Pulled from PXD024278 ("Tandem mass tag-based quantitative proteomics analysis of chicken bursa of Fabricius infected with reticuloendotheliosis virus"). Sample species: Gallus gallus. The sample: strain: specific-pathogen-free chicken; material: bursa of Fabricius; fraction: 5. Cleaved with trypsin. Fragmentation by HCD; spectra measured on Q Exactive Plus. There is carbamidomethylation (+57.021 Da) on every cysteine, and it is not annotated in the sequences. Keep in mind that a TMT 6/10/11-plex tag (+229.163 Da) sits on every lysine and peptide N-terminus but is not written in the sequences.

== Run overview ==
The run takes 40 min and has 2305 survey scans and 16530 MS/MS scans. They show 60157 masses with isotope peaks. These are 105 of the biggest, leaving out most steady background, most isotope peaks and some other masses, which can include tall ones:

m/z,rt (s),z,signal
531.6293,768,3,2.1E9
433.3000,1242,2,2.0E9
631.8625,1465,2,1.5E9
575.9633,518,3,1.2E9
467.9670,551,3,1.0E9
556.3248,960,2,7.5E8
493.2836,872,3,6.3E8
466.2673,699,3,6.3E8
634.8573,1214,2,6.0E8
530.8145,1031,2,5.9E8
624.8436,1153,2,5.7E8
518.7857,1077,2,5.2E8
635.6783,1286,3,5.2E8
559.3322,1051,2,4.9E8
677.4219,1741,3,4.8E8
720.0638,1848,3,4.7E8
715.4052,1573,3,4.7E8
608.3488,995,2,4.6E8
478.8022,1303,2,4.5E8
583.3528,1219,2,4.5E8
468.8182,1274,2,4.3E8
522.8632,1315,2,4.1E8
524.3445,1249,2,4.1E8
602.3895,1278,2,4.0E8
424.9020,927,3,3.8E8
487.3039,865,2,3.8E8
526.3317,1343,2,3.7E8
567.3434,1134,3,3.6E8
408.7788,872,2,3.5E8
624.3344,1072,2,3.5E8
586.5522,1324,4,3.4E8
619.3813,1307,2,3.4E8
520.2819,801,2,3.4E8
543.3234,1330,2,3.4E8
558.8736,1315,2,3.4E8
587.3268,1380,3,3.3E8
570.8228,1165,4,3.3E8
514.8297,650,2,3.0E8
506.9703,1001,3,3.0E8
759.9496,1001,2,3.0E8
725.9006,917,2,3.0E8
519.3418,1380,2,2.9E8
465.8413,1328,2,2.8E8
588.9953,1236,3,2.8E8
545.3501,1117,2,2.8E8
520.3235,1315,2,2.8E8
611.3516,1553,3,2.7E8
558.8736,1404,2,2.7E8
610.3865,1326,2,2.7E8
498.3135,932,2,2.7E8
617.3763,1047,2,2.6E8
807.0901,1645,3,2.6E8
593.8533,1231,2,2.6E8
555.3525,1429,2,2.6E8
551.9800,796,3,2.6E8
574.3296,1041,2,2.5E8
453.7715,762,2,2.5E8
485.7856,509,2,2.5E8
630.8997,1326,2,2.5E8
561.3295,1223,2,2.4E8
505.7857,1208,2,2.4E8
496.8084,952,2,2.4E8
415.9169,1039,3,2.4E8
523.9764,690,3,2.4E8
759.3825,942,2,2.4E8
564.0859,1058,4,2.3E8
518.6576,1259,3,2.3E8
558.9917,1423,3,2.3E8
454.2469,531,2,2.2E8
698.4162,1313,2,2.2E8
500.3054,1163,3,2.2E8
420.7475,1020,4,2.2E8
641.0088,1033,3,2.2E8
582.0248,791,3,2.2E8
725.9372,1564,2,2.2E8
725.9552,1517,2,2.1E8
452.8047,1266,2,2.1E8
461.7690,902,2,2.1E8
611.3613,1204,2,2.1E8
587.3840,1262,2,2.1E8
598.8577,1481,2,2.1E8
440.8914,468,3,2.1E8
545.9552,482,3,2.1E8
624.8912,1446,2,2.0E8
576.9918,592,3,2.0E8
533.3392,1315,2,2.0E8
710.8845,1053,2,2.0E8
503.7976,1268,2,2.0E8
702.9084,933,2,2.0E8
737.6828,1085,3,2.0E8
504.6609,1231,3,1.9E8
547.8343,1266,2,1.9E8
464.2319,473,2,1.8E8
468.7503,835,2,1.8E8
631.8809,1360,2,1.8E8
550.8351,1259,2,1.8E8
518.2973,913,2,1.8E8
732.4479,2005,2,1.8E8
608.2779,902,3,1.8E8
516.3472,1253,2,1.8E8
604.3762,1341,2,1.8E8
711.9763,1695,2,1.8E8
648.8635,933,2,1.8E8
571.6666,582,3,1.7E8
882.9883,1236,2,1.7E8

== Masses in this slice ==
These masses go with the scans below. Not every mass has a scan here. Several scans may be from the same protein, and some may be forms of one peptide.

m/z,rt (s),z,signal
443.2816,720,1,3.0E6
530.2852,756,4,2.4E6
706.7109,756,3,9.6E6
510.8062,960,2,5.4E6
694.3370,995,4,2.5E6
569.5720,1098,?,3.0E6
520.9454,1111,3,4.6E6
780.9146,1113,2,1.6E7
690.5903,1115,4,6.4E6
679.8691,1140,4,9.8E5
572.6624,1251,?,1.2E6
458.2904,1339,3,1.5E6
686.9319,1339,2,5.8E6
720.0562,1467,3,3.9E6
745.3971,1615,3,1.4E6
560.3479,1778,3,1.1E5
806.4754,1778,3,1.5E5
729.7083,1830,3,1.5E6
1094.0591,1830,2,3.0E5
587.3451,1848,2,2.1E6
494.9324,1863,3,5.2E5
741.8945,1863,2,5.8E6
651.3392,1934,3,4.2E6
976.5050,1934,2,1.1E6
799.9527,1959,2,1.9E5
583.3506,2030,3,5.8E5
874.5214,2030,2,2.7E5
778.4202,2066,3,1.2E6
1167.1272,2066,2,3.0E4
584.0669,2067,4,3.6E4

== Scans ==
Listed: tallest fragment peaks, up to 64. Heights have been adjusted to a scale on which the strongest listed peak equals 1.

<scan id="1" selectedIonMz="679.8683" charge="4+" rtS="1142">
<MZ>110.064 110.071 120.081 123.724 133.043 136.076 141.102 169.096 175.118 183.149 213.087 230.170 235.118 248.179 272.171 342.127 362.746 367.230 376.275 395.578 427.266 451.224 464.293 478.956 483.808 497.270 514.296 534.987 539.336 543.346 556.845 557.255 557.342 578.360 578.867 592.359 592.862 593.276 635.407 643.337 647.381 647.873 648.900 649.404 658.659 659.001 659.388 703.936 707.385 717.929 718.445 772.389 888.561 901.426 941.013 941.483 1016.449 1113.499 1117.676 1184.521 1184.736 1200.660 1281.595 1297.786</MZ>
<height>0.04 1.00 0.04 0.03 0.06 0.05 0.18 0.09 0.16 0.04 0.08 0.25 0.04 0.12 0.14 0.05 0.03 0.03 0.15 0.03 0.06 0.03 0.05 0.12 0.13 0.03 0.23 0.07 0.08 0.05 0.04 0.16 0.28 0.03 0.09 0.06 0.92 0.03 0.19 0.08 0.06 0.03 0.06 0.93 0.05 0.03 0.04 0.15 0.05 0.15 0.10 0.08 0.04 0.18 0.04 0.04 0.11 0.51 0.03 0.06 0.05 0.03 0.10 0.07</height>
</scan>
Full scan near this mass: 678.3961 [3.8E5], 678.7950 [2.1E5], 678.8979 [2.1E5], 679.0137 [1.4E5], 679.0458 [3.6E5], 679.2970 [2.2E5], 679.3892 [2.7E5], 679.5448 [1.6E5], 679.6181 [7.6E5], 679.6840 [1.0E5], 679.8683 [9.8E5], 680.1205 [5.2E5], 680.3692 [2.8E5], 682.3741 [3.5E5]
Proposed sequence: HKELFALHPAPDEEEPIER isolated at M+1 - 0.99
Interpreted peaks:
175.118	y1
514.296	y4
643.337	y5
772.389	y6
901.426	y7
1016.449	y8
1113.499	y9
557.255	y9^2
1281.595	y11
367.230	b1
362.746	b2^2
427.266	b3^2
483.808	b4^2
557.342	b5^2
592.862	b6^2
395.578	b6^3
1297.786	b7
649.404	b7^2
717.929	b8^2
478.956	b8^3
534.987	b10^3
497.270	y4-NH3
141.102	PA-CO internal
169.096	PA internal
213.087	PD internal
235.118	HP internal
342.127	PDE internal
110.071	imm H
120.081	imm F
230.170	whole tag

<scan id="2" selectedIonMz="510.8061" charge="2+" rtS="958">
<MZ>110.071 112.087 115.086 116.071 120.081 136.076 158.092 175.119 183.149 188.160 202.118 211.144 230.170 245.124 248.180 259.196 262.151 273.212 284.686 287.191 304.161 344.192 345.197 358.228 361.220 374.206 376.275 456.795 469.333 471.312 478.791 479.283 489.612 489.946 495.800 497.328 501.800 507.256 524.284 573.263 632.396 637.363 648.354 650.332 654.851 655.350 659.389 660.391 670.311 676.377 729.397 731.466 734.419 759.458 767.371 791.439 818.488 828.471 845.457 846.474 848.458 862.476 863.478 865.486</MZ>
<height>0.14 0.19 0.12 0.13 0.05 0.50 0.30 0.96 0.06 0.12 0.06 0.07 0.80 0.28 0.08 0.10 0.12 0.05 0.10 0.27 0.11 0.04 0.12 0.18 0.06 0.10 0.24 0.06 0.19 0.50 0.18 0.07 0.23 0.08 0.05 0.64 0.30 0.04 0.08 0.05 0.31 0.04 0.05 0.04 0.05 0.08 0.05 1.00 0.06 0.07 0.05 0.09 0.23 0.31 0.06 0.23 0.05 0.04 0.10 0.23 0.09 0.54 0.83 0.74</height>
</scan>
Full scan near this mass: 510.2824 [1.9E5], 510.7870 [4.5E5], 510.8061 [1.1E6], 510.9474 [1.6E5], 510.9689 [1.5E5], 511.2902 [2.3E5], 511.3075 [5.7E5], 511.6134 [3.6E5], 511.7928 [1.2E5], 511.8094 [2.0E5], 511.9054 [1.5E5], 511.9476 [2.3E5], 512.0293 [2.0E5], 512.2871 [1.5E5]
Proposed sequence: GPLYVSR - 0.99
Interpreted peaks:
175.119	y1
262.151	y2
361.220	y3
524.284	y4
637.363	y5
734.419	y6
287.191	b1
497.328	b3
660.391	b4
759.458	b5
158.092	y1-NH3
245.124	y2-NH3
344.192	y3-NH3
507.256	y4-NH3
259.196	a1
469.333	a3
632.396	a4
731.466	a5
501.800	prec-H2O^2
183.149	PL-CO internal
211.144	PL internal
374.206	PLY internal
112.087	imm R-NH3
136.076	imm Y
230.170	whole tag

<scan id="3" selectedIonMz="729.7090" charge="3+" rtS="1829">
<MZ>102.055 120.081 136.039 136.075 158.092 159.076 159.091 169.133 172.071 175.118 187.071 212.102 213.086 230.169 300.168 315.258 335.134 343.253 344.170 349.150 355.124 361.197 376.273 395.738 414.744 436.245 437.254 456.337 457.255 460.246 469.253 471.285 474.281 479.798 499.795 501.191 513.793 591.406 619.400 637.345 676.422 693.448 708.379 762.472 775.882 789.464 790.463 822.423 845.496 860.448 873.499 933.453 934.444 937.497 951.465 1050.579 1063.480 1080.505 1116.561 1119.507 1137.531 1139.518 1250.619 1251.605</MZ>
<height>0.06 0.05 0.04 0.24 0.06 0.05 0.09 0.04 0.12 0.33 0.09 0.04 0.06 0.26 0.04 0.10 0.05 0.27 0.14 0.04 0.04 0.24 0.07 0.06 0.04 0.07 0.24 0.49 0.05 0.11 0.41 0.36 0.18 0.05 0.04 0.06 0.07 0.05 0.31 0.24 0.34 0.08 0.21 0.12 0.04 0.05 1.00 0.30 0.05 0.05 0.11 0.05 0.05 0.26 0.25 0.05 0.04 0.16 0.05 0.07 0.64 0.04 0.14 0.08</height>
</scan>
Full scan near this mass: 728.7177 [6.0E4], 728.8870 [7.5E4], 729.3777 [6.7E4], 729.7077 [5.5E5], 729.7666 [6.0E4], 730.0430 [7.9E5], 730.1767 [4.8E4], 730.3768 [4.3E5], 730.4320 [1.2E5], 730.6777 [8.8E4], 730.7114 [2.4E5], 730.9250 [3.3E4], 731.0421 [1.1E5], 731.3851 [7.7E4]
Proposed sequence: ILYGNM[Oxidation]LGEENAYLWR - 0.99
Interpreted peaks:
175.118	y1
361.197	y2
474.281	y3
637.345	y4
708.379	y5
822.423	y6
951.465	y7
1080.505	y8
1137.531	y9
1250.619	y10
343.253	b1
456.337	b2
619.400	b3
676.422	b4
790.463	b5
937.497	b6
1050.579	b7
158.092	y1-NH3
344.170	y2-NH3
457.255	y3-NH3
933.453	y7-H2O
934.444	y7-NH3
1063.480	y8-NH3
873.499	b6-CH4SO
315.258	a1
591.406	a3
762.472	a5
159.076	GE-CO internal
172.071	GN internal
187.071	GE internal
300.168	LW internal
335.134	YGN internal
349.150	NAY internal
102.055	imm E
136.075	imm Y
159.091	imm W
230.169	whole tag

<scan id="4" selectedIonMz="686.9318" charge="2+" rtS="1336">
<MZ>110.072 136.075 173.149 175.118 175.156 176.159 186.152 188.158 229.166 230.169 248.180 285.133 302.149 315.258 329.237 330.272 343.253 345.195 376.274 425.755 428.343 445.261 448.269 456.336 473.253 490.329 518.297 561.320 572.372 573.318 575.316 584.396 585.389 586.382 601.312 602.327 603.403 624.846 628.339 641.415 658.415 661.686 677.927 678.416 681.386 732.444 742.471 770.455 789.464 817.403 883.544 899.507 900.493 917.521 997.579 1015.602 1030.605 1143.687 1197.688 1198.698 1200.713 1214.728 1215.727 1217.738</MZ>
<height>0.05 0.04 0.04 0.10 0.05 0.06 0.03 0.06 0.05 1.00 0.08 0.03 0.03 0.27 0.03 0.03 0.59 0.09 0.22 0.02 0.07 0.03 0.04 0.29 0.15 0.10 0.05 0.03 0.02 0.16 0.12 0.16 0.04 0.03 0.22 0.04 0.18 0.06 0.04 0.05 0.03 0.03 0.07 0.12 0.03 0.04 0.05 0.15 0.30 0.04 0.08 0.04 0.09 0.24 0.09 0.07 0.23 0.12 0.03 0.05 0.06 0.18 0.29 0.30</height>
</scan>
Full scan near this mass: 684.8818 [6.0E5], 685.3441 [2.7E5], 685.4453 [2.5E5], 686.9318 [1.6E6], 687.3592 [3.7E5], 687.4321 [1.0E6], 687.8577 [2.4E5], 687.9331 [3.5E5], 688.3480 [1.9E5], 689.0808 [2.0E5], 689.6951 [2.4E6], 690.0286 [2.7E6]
Proposed sequence: LIQGELNK - 0.99
Interpreted peaks:
376.274	y1
603.403	y3
732.444	y4
789.464	y5
917.521	y6
1030.605	y7
343.253	b1
456.336	b2
584.396	b3
641.415	b4
770.455	b5
883.544	b6
997.579	b7
585.389	y3-H2O
586.382	y3-NH3
899.507	y6-H2O
900.493	y6-NH3
315.258	a1
428.343	a2
677.927	prec-H2O^2
678.416	prec-NH3^2
230.169	whole tag

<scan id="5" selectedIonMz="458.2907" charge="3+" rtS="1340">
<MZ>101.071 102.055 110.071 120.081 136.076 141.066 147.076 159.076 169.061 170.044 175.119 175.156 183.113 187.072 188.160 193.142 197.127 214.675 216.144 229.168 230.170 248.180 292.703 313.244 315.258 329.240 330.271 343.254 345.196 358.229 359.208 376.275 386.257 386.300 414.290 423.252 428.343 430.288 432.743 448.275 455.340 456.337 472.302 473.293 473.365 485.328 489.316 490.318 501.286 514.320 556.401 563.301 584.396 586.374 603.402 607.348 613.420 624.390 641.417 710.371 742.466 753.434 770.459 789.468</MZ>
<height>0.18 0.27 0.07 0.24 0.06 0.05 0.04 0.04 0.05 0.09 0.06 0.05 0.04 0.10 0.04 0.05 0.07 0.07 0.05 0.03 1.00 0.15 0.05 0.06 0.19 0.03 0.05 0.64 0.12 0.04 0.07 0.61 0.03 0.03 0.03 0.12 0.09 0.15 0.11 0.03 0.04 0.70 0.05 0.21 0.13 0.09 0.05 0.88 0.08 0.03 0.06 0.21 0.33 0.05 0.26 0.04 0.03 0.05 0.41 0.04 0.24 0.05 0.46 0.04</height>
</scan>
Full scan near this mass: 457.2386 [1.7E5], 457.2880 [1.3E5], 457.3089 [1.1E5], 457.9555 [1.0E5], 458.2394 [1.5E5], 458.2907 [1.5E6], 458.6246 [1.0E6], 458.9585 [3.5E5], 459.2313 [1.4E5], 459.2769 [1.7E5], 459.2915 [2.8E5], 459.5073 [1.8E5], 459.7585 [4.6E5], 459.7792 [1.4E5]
Same neutral mass as scan 4, at another charge and at about the same time. Recurring here: that scan's b1, b2, b3, b4, b5, y1, y3 and y5.
Proposed sequence: LIQGELNK - 0.99
Interpreted peaks:
376.275	y1
490.318	y2
603.402	y3
789.468	y5
343.254	b1
456.337	b2
584.396	b3
641.417	b4
770.459	b5
473.293	y2-NH3
586.374	y3-NH3
624.390	b4-NH3
753.434	b5-NH3
315.258	a1
428.343	a2
556.401	a3
613.420	a4
742.466	a5
159.076	GE-CO internal
169.061	GE-H2O internal
187.072	GE internal
101.071	imm Q
102.055	imm E
230.170	whole tag

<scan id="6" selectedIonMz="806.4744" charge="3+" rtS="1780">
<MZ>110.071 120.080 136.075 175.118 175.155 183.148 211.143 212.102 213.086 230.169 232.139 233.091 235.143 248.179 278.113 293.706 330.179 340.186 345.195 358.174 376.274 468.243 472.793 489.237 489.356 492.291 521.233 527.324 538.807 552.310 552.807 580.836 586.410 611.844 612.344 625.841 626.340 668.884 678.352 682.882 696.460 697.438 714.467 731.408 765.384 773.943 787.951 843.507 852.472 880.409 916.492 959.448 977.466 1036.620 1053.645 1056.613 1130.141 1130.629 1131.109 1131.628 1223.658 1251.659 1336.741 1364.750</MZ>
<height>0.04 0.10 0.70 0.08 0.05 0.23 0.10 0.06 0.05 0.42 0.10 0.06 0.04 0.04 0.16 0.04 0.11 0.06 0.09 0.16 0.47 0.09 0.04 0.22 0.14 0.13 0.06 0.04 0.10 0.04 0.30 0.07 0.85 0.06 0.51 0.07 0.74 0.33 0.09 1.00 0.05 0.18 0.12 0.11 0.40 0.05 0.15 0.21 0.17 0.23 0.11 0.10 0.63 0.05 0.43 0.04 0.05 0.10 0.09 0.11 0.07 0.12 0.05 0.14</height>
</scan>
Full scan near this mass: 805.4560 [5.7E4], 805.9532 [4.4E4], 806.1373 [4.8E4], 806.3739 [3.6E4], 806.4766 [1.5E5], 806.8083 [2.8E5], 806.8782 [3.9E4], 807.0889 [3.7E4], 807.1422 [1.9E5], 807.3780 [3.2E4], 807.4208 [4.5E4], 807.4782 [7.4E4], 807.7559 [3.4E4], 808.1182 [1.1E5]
Proposed sequence: DIKECFLPIEQPLK - 0.99
Interpreted peaks:
376.274	y1
489.356	y2
586.410	y3
293.706	y3^2
714.467	y4
843.507	y5
1053.645	y7
527.324	y7^2
345.195	b1
472.793	b4^2
552.807	b5^2
626.340	b6^2
1364.750	b7
682.882	b7^2
731.408	b8^2
787.951	b9^2
852.472	b10^2
916.492	b11^2
696.460	y4-H2O
697.438	y4-NH3
1036.620	y7-NH3
183.148	LP-CO internal
211.143	LP internal
340.186	PIE internal
468.243	PIEQ internal
120.080	imm F
230.169	whole tag

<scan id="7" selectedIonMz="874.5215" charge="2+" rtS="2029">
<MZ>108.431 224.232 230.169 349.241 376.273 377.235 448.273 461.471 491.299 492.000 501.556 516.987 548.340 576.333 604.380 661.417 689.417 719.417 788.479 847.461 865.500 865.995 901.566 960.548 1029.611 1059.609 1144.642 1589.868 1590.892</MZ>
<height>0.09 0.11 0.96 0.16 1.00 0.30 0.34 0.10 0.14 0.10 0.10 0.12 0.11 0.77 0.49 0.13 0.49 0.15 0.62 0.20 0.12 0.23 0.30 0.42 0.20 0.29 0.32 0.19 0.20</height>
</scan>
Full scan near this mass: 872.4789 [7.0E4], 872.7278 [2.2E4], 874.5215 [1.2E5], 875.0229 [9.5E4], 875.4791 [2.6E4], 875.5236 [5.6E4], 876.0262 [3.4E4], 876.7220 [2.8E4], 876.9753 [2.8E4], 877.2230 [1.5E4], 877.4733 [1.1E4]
Proposed sequence: FAQIVLQDLDK - 0.99
Interpreted peaks:
376.273	y1
491.299	y2
604.380	y3
719.417	y4
847.461	y5
960.548	y6
1059.609	y7
377.235	b1
448.273	b2
576.333	b3
689.417	b4
788.479	b5
901.566	b6
1029.611	b7
1144.642	b8
349.241	a1
548.340	a3
661.417	a4
865.500	prec-H2O^2
865.995	prec-NH3^2
230.169	whole tag

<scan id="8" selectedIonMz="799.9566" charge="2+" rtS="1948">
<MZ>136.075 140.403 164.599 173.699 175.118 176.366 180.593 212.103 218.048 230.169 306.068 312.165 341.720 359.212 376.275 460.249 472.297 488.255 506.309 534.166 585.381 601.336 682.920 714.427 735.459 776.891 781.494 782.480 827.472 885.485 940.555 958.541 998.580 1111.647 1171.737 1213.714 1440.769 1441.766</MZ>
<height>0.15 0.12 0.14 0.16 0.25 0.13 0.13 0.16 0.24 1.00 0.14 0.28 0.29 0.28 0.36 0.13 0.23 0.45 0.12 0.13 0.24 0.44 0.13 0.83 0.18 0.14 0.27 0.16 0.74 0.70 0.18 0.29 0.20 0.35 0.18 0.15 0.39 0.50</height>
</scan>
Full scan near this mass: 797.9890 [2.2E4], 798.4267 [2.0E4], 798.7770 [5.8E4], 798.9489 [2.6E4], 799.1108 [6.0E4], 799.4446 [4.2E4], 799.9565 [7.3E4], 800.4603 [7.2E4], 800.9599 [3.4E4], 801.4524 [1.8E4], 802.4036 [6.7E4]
Proposed sequence: EELLPFLAAGPGR - 0.85; alternatively none of these - 0.15
Interpreted peaks:
175.118	y1
885.485	y9
998.580	y10
1111.647	y11
359.212	b1
488.255	b2
601.336	b3
714.427	b4
958.541	b6
1213.714	b9
312.165	y3-NH3
212.103	GPG internal
230.169	whole tag

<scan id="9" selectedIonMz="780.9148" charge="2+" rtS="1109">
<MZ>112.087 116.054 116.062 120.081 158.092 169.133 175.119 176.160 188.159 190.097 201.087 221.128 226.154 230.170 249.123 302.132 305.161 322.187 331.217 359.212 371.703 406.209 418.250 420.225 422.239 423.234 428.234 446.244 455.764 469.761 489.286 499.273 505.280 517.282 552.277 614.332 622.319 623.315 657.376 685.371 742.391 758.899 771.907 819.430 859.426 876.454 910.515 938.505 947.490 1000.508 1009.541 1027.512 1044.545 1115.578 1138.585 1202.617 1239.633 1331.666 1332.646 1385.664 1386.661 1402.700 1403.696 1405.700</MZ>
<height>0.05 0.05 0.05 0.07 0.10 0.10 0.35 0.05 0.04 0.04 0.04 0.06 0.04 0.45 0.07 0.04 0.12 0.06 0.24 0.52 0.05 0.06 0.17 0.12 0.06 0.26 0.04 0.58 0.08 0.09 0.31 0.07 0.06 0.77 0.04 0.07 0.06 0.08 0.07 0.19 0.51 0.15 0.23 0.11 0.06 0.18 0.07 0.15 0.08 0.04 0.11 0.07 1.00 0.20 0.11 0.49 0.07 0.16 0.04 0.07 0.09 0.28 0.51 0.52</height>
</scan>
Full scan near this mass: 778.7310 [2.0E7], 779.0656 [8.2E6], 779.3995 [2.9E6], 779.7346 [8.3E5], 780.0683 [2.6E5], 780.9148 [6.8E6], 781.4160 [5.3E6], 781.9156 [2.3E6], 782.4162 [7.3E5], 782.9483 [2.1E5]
Proposed sequence: ESAPAGPVAETFR - 0.99
Interpreted peaks:
175.119	y1
322.187	y2
423.234	y3
552.277	y4
623.315	y5
819.430	y7
876.454	y8
947.490	y9
1044.545	y10
1115.578	y11
1202.617	y12
359.212	b1
446.244	b2
517.282	b3
614.332	b4
685.371	b5
742.391	b6
938.505	b8
1009.541	b9
1138.585	b10
1239.633	b11
158.092	y1-NH3
305.161	y2-NH3
406.209	y3-NH3
859.426	y8-NH3
1027.512	y10-NH3
428.234	b2-H2O
499.273	b3-H2O
331.217	a1
418.250	a2
489.286	a3
657.376	a5
910.515	a8
771.907	prec-H2O^2
201.087	AE internal
221.128	TF-CO internal
249.123	TF internal
302.132	AET internal
422.239	PAGPV internal
112.087	imm R-NH3
120.081	imm F
230.170	whole tag

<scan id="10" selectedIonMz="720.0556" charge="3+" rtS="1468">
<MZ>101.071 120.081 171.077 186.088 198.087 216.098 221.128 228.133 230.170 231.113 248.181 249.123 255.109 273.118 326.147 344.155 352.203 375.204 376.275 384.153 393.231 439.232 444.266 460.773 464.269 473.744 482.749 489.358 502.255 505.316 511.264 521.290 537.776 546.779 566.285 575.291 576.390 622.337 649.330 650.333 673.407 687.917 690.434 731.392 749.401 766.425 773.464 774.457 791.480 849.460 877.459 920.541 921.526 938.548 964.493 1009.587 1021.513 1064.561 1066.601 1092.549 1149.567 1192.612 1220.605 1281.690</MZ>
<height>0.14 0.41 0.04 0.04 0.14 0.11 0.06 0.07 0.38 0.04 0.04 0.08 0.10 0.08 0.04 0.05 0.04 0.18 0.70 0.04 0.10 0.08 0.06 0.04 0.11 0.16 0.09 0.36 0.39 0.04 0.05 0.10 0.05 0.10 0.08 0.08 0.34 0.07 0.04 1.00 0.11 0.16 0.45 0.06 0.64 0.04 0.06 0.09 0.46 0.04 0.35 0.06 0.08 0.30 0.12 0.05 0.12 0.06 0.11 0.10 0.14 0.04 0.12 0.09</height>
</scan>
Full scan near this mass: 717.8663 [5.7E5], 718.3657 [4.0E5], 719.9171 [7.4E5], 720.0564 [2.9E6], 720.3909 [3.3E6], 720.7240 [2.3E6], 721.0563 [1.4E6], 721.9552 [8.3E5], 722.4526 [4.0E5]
Proposed sequence: YAGEVQSGAGAFTNSLK - 0.99
Interpreted peaks:
376.275	y1
489.358	y2
576.390	y3
690.434	y4
791.480	y5
938.548	y6
1009.587	y7
1066.601	y8
1281.690	y11
393.231	b1
464.269	b2
521.290	b3
650.333	b4
749.401	b5
877.459	b6
964.493	b7
1021.513	b8
1092.549	b9
1149.567	b10
1220.605	b11
673.407	y4-NH3
773.464	y5-H2O
774.457	y5-NH3
920.541	y6-H2O
921.526	y6-NH3
460.773	y6-H2O^2
731.392	b5-H2O
622.337	a4
849.460	a6
1064.561	a9
1192.612	a11
186.088	GAG internal
198.087	QS-H2O internal
216.098	QS internal
221.128	FT-CO internal
228.133	VQ internal
231.113	FT-H2O internal
249.123	FT internal
255.109	QSG-H2O internal
273.118	QSG internal
344.155	QSGA internal
101.071	imm Q
120.081	imm F
230.170	whole tag

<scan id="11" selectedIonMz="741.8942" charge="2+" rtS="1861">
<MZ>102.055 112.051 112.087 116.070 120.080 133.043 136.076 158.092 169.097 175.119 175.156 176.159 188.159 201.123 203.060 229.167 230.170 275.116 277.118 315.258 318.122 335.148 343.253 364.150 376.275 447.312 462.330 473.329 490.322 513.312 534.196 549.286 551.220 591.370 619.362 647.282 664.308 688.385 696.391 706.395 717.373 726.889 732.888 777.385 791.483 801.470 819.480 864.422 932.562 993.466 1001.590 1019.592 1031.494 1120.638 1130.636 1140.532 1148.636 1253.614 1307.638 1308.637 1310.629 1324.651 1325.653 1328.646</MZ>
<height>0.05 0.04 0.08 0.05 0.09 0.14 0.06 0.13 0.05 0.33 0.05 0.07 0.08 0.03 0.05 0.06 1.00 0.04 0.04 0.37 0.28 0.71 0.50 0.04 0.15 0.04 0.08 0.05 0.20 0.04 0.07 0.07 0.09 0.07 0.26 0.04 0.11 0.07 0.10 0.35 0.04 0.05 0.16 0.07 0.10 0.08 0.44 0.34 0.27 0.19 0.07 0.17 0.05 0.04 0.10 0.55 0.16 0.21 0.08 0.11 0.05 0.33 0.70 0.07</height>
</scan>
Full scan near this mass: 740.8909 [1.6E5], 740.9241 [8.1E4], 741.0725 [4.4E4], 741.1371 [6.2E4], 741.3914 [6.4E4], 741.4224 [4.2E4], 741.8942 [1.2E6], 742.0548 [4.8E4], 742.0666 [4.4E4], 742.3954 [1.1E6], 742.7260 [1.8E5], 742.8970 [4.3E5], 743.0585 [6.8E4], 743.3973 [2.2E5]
Proposed sequence: LFESLLSECR - 0.99
Interpreted peaks:
175.119	y1
335.148	y2
551.220	y4
664.308	y5
777.385	y6
864.422	y7
993.466	y8
1140.532	y9
343.253	b1
490.322	b2
619.362	b3
706.395	b4
819.480	b5
932.562	b6
1019.592	b7
1148.636	b8
158.092	y1-NH3
318.122	y2-NH3
534.196	y4-NH3
647.282	y5-NH3
688.385	b4-H2O
801.470	b5-H2O
1001.590	b7-H2O
1130.636	b8-H2O
315.258	a1
462.330	a2
591.370	a3
791.483	a5
1120.638	a8
732.888	prec-H2O^2
201.123	SL internal
277.118	FE internal
364.150	FES internal
102.055	imm E
112.087	imm R-NH3
120.080	imm F
133.043	imm C(cam)
230.170	whole tag

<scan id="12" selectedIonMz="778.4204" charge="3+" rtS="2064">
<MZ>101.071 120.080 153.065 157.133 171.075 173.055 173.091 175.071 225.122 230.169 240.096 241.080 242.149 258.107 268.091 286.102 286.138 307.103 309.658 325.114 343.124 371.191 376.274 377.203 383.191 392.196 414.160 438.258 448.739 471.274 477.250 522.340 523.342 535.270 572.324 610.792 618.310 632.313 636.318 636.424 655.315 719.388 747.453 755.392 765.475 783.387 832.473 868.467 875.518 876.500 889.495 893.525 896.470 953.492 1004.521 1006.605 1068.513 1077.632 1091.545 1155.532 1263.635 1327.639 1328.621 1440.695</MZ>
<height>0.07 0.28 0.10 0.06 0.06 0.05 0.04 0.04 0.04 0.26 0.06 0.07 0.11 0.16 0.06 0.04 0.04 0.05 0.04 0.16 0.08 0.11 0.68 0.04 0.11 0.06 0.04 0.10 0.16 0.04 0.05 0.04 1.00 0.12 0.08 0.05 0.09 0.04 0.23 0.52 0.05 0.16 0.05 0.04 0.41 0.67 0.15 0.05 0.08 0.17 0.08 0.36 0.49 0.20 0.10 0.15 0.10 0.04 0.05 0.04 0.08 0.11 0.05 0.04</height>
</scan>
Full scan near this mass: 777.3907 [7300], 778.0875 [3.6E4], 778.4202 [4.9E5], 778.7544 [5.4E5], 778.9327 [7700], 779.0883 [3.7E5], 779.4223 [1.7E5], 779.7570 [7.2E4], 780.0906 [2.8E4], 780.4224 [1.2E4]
Proposed sequence: M[Oxidation]SATFIGN[Deamidated]STAIQELFK - 0.99
Interpreted peaks:
376.274	y1
523.342	y2
636.424	y3
765.475	y4
893.525	y5
1006.605	y6
719.388	y11^2
377.203	b1
535.270	b3
636.318	b4
783.387	b5
896.470	b6
953.492	b7
1068.513	b8
1327.639	b11
747.453	y4-H2O
875.518	y5-H2O
876.500	y5-NH3
438.258	y5-H2O^2
471.274	b3-CH4SO
572.324	b4-CH4SO
618.310	b4-H2O
832.473	b6-CH4SO
889.495	b7-CH4SO
1004.521	b8-CH4SO
1091.545	b9-CH4SO
1263.635	b11-CH4SO
755.392	a5
173.055	GN[Deamidated] internal
173.091	AT internal
240.096	QE-H2O internal
242.149	IQ internal
258.107	QE internal
286.138	IGN[Deamidated] internal
371.191	IQE internal
101.071	imm Q
120.080	imm F
230.169	whole tag

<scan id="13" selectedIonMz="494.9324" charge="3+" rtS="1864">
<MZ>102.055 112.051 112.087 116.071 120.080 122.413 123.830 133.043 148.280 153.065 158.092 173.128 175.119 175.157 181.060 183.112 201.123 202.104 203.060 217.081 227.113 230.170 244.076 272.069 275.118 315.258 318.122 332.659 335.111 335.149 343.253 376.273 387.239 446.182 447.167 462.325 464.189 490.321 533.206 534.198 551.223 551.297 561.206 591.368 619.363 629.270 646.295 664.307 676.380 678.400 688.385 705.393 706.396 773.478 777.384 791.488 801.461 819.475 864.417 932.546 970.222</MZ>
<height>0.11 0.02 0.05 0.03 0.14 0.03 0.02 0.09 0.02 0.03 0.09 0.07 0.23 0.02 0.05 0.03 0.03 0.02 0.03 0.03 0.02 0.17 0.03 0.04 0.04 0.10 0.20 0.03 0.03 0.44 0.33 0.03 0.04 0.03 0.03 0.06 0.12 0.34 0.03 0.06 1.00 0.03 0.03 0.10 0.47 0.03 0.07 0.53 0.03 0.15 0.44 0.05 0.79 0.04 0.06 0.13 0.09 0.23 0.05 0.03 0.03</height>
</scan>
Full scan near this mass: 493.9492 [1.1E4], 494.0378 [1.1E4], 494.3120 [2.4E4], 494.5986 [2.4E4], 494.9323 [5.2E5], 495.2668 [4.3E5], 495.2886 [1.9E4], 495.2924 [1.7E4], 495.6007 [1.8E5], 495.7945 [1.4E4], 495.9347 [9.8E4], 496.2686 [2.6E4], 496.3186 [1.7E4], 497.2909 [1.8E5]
Same neutral mass as scan 11, at another charge and at about the same time. Recurring here: scan 11's b4, b5, y1, y2, y4, y5, y6 and y7.
Proposed sequence: LFESLLSECR - 0.99
Interpreted peaks:
175.119	y1
335.149	y2
464.189	y3
551.223	y4
664.307	y5
332.659	y5^2
777.384	y6
864.417	y7
343.253	b1
490.321	b2
619.363	b3
706.396	b4
819.475	b5
158.092	y1-NH3
318.122	y2-NH3
446.182	y3-H2O
447.167	y3-NH3
533.206	y4-H2O
534.198	y4-NH3
646.295	y5-H2O
688.385	b4-H2O
801.461	b5-H2O
315.258	a1
462.325	a2
591.368	a3
678.400	a4
791.488	a5
173.128	SL-CO internal
183.112	SL-H2O internal
201.123	SL internal
217.081	ES internal
102.055	imm E
112.087	imm R-NH3
120.080	imm F
133.043	imm C(cam)
230.170	whole tag

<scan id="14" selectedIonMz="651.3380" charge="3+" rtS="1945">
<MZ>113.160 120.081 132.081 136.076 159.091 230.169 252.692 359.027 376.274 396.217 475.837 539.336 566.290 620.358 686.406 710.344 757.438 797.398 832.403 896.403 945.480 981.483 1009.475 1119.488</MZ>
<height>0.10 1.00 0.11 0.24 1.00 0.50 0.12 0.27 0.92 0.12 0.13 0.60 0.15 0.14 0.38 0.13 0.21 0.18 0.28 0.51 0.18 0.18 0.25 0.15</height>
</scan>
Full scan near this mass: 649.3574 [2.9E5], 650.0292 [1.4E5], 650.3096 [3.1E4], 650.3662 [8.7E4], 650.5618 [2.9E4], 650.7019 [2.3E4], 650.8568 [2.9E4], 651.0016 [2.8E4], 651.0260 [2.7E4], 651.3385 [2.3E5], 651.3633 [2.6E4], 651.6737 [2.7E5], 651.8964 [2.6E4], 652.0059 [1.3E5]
Proposed sequence: M[Oxidation]FGEEGIWAFYK - 0.99
Interpreted peaks:
376.274	y1
539.336	y2
686.406	y3
757.438	y4
710.344	b4
896.403	b6
1009.475	b7
832.403	b6-CH4SO
945.480	b7-CH4SO
981.483	a7
120.081	imm F
136.076	imm Y
159.091	imm W
230.169	whole tag

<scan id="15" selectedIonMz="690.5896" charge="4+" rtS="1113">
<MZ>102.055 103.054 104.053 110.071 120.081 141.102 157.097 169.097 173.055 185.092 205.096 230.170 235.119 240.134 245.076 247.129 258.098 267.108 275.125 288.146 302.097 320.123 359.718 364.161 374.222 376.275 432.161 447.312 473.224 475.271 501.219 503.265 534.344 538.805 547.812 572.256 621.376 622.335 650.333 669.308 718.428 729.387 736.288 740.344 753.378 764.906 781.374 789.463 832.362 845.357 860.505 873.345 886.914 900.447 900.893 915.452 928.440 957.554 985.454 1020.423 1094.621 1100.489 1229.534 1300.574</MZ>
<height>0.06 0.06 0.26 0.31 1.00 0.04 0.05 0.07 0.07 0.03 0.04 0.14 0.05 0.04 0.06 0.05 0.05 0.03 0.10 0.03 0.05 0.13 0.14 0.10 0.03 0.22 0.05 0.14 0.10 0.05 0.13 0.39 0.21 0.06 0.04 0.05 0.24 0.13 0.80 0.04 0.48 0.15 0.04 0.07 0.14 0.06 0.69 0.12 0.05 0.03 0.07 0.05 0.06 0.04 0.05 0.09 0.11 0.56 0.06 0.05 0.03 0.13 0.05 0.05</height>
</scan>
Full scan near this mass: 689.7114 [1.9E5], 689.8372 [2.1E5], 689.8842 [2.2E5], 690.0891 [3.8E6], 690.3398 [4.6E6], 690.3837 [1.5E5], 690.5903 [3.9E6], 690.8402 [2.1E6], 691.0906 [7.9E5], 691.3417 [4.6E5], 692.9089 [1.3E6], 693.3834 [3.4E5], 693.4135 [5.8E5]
Proposed sequence: GSEFMFGDEAPEHHPAAPSSAK isolated at M+2 - 0.99
Interpreted peaks:
376.275	y1
447.312	y2
534.344	y3
621.376	y4
718.428	y5
359.718	y5^2
789.463	y6
860.505	y7
957.554	y8
1094.621	y9
547.812	y9^2
729.387	y12^2
764.906	y13^2
915.452	y16^2
374.222	b2
503.265	b3
650.333	b4
781.374	b5
928.440	b6
1100.489	b8
1229.534	b9
1300.574	b10
832.362	b13^2
900.893	b14^2
538.805	y9-H2O^2
475.271	a3
622.335	a4
753.378	a5
900.447	a6
141.102	AP-CO internal
157.097	PS-CO internal
169.097	AP internal
173.055	GD internal
185.092	PS internal
205.096	FG internal
235.119	HP internal
240.134	PAA internal
245.076	DE internal
247.129	HH-CO internal
267.108	EH internal
275.125	HH internal
302.097	GDE internal
320.123	FGD internal
364.161	PEH internal
501.219	PEHH internal
669.308	PEHHPA internal
102.055	imm E
104.053	imm M
110.071	imm H
120.081	imm F
230.170	whole tag

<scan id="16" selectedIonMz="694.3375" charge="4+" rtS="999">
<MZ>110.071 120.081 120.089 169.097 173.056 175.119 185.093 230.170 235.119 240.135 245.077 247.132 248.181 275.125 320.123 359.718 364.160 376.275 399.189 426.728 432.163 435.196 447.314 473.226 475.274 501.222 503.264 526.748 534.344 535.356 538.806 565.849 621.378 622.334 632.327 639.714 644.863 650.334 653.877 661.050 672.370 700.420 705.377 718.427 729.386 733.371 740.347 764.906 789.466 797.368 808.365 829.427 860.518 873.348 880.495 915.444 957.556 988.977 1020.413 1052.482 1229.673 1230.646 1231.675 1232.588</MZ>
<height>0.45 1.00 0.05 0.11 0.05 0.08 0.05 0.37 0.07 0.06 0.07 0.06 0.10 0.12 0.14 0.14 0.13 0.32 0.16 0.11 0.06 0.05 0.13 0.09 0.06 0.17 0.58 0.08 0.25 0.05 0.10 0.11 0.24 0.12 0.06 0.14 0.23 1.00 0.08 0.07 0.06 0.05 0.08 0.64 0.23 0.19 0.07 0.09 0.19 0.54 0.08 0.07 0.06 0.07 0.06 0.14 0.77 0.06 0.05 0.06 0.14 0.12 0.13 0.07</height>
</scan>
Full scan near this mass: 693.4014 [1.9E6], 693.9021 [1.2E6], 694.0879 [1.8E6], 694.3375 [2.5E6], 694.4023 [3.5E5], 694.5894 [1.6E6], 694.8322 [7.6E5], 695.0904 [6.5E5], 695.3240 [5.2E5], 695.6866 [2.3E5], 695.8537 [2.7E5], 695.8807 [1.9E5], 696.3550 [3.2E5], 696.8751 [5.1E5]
Proposed sequence: GSEFM[Oxidation]FGDEAPEHHPAAPSSAK isolated at M+1 - 0.99
Interpreted peaks:
376.275	y1
447.314	y2
534.344	y3
621.378	y4
718.427	y5
359.718	y5^2
789.466	y6
957.556	y8
1231.675	y10
729.386	y12^2
764.906	y13^2
829.427	y14^2
915.444	y16^2
988.977	y17^2
503.264	b3
650.334	b4
797.368	b5
700.420	y5-H2O
538.806	y9-H2O^2
632.327	b4-H2O
733.371	b5-CH4SO
1052.482	b8-CH4SO
475.274	a3
169.097	AP internal
173.056	GD internal
185.093	PS internal
235.119	HP internal
240.135	PAA internal
245.077	DE internal
247.132	HH-CO internal
275.125	HH internal
320.123	FGD internal
364.160	PEH internal
435.196	APEH internal
501.222	PEHH internal
110.071	imm H
120.081	imm F
230.170	whole tag

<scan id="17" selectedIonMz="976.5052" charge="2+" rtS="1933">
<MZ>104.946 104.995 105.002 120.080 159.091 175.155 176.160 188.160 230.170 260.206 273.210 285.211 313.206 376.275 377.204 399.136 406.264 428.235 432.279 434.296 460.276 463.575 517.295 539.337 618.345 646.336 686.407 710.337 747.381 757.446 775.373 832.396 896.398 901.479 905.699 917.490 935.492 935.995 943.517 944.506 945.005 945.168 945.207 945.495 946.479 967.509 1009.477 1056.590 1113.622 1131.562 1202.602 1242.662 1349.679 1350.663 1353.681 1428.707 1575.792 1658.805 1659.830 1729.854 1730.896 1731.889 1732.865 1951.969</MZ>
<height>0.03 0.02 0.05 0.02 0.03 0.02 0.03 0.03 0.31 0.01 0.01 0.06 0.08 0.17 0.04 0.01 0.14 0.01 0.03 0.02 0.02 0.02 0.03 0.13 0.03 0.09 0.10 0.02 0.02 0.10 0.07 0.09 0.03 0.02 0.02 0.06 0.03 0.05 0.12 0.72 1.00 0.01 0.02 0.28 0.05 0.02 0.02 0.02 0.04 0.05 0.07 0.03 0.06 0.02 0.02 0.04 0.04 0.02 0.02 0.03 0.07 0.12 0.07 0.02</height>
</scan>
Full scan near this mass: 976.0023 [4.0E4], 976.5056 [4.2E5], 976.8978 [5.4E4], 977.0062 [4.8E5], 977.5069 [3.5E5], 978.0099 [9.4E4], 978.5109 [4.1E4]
Same neutral mass as scan 14, in a different charge state and at about the same time. The peaks in common include that scan's b4, b6, b7, y1, y2, y3 and y4.
Proposed sequence: M[Oxidation]FGEEGIWAFYK - 0.99
Interpreted peaks:
376.275	y1
539.337	y2
686.407	y3
757.446	y4
943.517	y5
1056.590	y6
1113.622	y7
1242.662	y8
1575.792	y11
377.204	b1
710.337	b4
896.398	b6
1009.477	b7
1353.681	y9-H2O
460.276	b2-CH4SO
517.295	b3-CH4SO
646.336	b4-CH4SO
832.396	b6-CH4SO
1131.562	b8-CH4SO
1202.602	b9-CH4SO
944.506	prec-CH4SO^2
967.509	prec-H2O^2
120.080	imm F
159.091	imm W
230.170	whole tag
945.005	prec-CH4SO^2 isotope

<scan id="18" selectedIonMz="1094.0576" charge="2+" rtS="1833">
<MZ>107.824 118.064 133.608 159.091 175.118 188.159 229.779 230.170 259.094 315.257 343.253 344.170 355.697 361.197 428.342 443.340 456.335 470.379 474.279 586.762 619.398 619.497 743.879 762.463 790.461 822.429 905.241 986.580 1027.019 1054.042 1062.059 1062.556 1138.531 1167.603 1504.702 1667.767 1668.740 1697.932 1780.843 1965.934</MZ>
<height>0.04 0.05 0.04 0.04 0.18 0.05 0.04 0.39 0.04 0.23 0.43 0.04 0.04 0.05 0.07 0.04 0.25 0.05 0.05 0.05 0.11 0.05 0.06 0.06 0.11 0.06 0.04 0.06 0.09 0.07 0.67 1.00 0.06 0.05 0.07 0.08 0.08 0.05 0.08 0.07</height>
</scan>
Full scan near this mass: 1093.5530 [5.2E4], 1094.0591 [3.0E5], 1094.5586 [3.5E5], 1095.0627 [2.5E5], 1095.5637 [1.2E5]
The same neutral mass as scan 3, in a different charge state and at about the same time. Shared peaks include that scan's b1, b2, b3, b5, y1, y2, y3 and y6.
Proposed sequence: ILYGNM[Oxidation]LGEENAYLWR - 0.99
Interpreted peaks:
175.118	y1
361.197	y2
474.279	y3
822.429	y6
343.253	b1
456.335	b2
619.398	b3
790.461	b5
344.170	y2-NH3
1504.702	y13-CH4SO
1667.767	y14-CH4SO
986.580	b7-CH4SO
315.257	a1
428.342	a2
762.463	a5
1062.059	prec-CH4SO^2
159.091	imm W
230.170	whole tag
1062.556	prec-CH4SO^2 isotope

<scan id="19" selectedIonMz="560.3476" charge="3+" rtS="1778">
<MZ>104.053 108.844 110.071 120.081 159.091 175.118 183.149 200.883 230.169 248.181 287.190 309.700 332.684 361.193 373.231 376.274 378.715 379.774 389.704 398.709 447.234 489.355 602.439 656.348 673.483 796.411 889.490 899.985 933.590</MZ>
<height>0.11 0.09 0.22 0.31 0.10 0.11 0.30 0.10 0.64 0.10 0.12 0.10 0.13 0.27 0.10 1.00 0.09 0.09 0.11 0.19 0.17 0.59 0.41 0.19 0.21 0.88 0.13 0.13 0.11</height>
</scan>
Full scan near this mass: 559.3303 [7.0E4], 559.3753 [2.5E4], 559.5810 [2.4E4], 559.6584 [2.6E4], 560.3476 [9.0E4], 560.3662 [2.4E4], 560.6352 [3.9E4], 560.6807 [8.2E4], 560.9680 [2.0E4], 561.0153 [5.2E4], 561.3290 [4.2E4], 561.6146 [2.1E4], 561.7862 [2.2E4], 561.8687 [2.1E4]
Proposed sequence: GPPGGSGGPLALLK - 0.90
Interpreted peaks:
376.274	y1
489.355	y2
602.439	y3
673.483	y4
287.190	b1
796.411	b8
230.169	whole tag

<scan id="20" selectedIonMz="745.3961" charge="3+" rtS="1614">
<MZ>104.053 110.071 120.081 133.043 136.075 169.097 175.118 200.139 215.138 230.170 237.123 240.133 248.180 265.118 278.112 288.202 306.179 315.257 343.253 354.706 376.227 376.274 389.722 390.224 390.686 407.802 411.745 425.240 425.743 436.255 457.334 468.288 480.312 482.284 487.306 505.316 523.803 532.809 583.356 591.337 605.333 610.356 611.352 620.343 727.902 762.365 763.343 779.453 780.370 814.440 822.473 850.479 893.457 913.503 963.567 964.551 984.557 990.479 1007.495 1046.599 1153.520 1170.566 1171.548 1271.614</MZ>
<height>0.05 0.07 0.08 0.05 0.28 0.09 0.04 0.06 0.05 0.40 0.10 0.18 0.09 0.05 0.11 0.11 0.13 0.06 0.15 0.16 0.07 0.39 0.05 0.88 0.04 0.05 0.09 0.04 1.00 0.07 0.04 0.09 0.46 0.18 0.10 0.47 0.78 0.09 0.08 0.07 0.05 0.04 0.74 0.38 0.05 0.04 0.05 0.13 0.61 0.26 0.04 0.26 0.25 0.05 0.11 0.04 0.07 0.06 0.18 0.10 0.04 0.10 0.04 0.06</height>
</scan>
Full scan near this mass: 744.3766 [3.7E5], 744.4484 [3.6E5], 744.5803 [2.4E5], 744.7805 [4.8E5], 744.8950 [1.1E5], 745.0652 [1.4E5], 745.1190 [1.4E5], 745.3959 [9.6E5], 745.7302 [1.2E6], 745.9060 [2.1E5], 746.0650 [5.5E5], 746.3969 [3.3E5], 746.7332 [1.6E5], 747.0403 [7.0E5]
Proposed sequence: IHMPAALTYNLCDEK - 0.99
Interpreted peaks:
376.274	y1
505.316	y2
620.343	y3
780.370	y4
390.686	y4^2
893.457	y5
1007.495	y6
1170.566	y7
1271.614	y8
343.253	b1
480.312	b2
611.352	b3
306.179	b3^2
354.706	b4^2
390.224	b5^2
850.479	b6
425.743	b6^2
963.567	b7
482.284	b7^2
532.809	b8^2
727.902	b11^2
487.306	y2-H2O
762.365	y4-H2O
763.343	y4-NH3
990.479	y6-NH3
1046.599	b8-H2O
523.803	b8-H2O^2
605.333	b9-H2O^2
315.257	a1
583.356	a3
169.097	PA internal
215.138	LT internal
237.123	TY-CO internal
240.133	PAA internal
265.118	TY internal
278.112	YN internal
104.053	imm M
110.071	imm H
133.043	imm C(cam)
136.075	imm Y
230.170	whole tag

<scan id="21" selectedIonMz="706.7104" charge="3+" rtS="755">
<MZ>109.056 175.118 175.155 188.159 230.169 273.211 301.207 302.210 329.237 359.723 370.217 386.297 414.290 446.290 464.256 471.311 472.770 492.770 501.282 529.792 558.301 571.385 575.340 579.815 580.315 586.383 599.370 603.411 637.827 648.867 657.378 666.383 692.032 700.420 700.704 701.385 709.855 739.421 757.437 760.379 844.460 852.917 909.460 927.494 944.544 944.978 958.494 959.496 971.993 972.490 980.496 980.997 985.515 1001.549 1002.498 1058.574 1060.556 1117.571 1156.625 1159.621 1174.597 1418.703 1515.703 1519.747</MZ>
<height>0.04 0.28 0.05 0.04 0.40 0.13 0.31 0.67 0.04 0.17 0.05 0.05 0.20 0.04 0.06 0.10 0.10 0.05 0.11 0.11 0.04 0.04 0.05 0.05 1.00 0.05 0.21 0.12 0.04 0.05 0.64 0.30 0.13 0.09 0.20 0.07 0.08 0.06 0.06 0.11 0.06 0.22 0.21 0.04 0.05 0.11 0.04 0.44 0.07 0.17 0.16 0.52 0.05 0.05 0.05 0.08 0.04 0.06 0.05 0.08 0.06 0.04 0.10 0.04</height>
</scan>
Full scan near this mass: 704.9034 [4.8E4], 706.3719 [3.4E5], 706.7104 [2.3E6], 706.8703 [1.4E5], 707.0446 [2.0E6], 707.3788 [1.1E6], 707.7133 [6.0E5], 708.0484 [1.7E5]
Proposed sequence: ALGQTGSDTGGPEDAKR - 0.99
Interpreted peaks:
175.118	y1
603.411	y3
302.210	y3^2
359.723	y4^2
472.770	y6^2
1001.549	y7
501.282	y7^2
1058.574	y8
529.792	y8^2
1159.621	y9
580.315	y9^2
637.827	y10^2
1418.703	y12
709.855	y12^2
1519.747	y13
760.379	y13^2
852.917	y15^2
909.460	y16^2
301.207	b1
414.290	b2
471.311	b3
599.370	b4
700.420	b5
757.437	b6
959.496	b8
1117.571	b10
1174.597	b11
1515.703	b14
586.383	y3-NH3
464.256	y6-NH3^2
492.770	y7-NH3^2
739.421	b6-H2O
273.211	a1
386.297	a2
700.704	prec-H2O^3
230.169	whole tag

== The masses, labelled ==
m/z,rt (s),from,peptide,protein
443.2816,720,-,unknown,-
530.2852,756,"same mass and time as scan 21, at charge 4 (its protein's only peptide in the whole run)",ALGQTGSDTGGPEDAKR,PM5 (rests on one peptide)
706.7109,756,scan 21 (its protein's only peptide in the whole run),ALGQTGSDTGGPEDAKR,PM5 (rests on one peptide)
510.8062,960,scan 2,GPLYVSR,CHDH
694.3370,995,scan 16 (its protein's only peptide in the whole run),GSEFM[Oxidation]FGDEAPEHHPAAPSSAK isolated at M+1,RRP12 (rests on one peptide)
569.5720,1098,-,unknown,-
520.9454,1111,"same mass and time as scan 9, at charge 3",ESAPAGPVAETFR,HSDL2
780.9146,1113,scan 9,ESAPAGPVAETFR,HSDL2
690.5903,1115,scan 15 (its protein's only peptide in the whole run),GSEFMFGDEAPEHHPAAPSSAK isolated at M+2,RRP12 (rests on one peptide)
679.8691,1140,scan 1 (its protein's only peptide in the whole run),HKELFALHPAPDEEEPIER isolated at M+1,DOCK7 (rests on one peptide)
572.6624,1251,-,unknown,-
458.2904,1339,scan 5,LIQGELNK,HSDL2
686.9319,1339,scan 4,LIQGELNK,HSDL2
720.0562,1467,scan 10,YAGEVQSGAGAFTNSLK,SRP68
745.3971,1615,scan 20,IHMPAALTYNLCDEK,CHDH
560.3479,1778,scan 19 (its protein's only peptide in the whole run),GPPGGSGGPLALLK,Mitogen-activated protein kinase (A0A8V0X3D6) (rests on one peptide)
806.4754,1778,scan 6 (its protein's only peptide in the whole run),DIKECFLPIEQPLK,C3H8ORF80 (rests on one peptide)
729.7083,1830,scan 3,ILYGNM[Oxidation]LGEENAYLWR,SLC25A3
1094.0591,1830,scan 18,ILYGNM[Oxidation]LGEENAYLWR,SLC25A3
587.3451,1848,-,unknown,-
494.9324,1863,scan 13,LFESLLSECR,SRP68
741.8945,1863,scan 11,LFESLLSECR,SRP68
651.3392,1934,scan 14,M[Oxidation]FGEEGIWAFYK,SLC25A3
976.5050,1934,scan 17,M[Oxidation]FGEEGIWAFYK,SLC25A3
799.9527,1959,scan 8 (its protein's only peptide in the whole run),EELLPFLAAGPGR,TRMT44 (rests on one peptide)
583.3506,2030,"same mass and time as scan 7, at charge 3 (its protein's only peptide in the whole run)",FAQIVLQDLDK,HSPA14 (rests on one peptide)
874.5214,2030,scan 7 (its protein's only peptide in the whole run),FAQIVLQDLDK,HSPA14 (rests on one peptide)
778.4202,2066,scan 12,M[Oxidation]SATFIGN[Deamidated]STAIQELFK,Tubulin beta-2 chain (P32882)
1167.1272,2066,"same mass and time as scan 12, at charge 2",M[Oxidation]SATFIGN[Deamidated]STAIQELFK,Tubulin beta-2 chain (P32882)
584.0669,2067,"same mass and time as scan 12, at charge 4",M[Oxidation]SATFIGN[Deamidated]STAIQELFK,Tubulin beta-2 chain (P32882)

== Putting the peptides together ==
- Scans 2 and 20: 2 peptides of Choline dehydrogenase (CHDH, A0A8V1ADH7). These scans cover residues 210-224 and 307-313 of its 716 residues.
- Scans 3, 14, 17 and 18: 2 peptides of Solute carrier family 25 member 3 (SLC25A3, A0A8V0Y9K6). These scans cover residues 142-157 and 203-214 of its 358 residues.
- Scans 4, 5 and 9: 2 peptides of Hydroxysteroid dehydrogenase-like protein 2 (HSDL2, A0A8V0XTZ1). These scans cover residues 326-346 of its 441 residues.
- Scans 10, 11 and 13: 2 peptides of Signal recognition particle subunit SRP68 (SRP68, Q5ZJ33). These scans cover residues 311-320 and 468-484 of its 602 residues.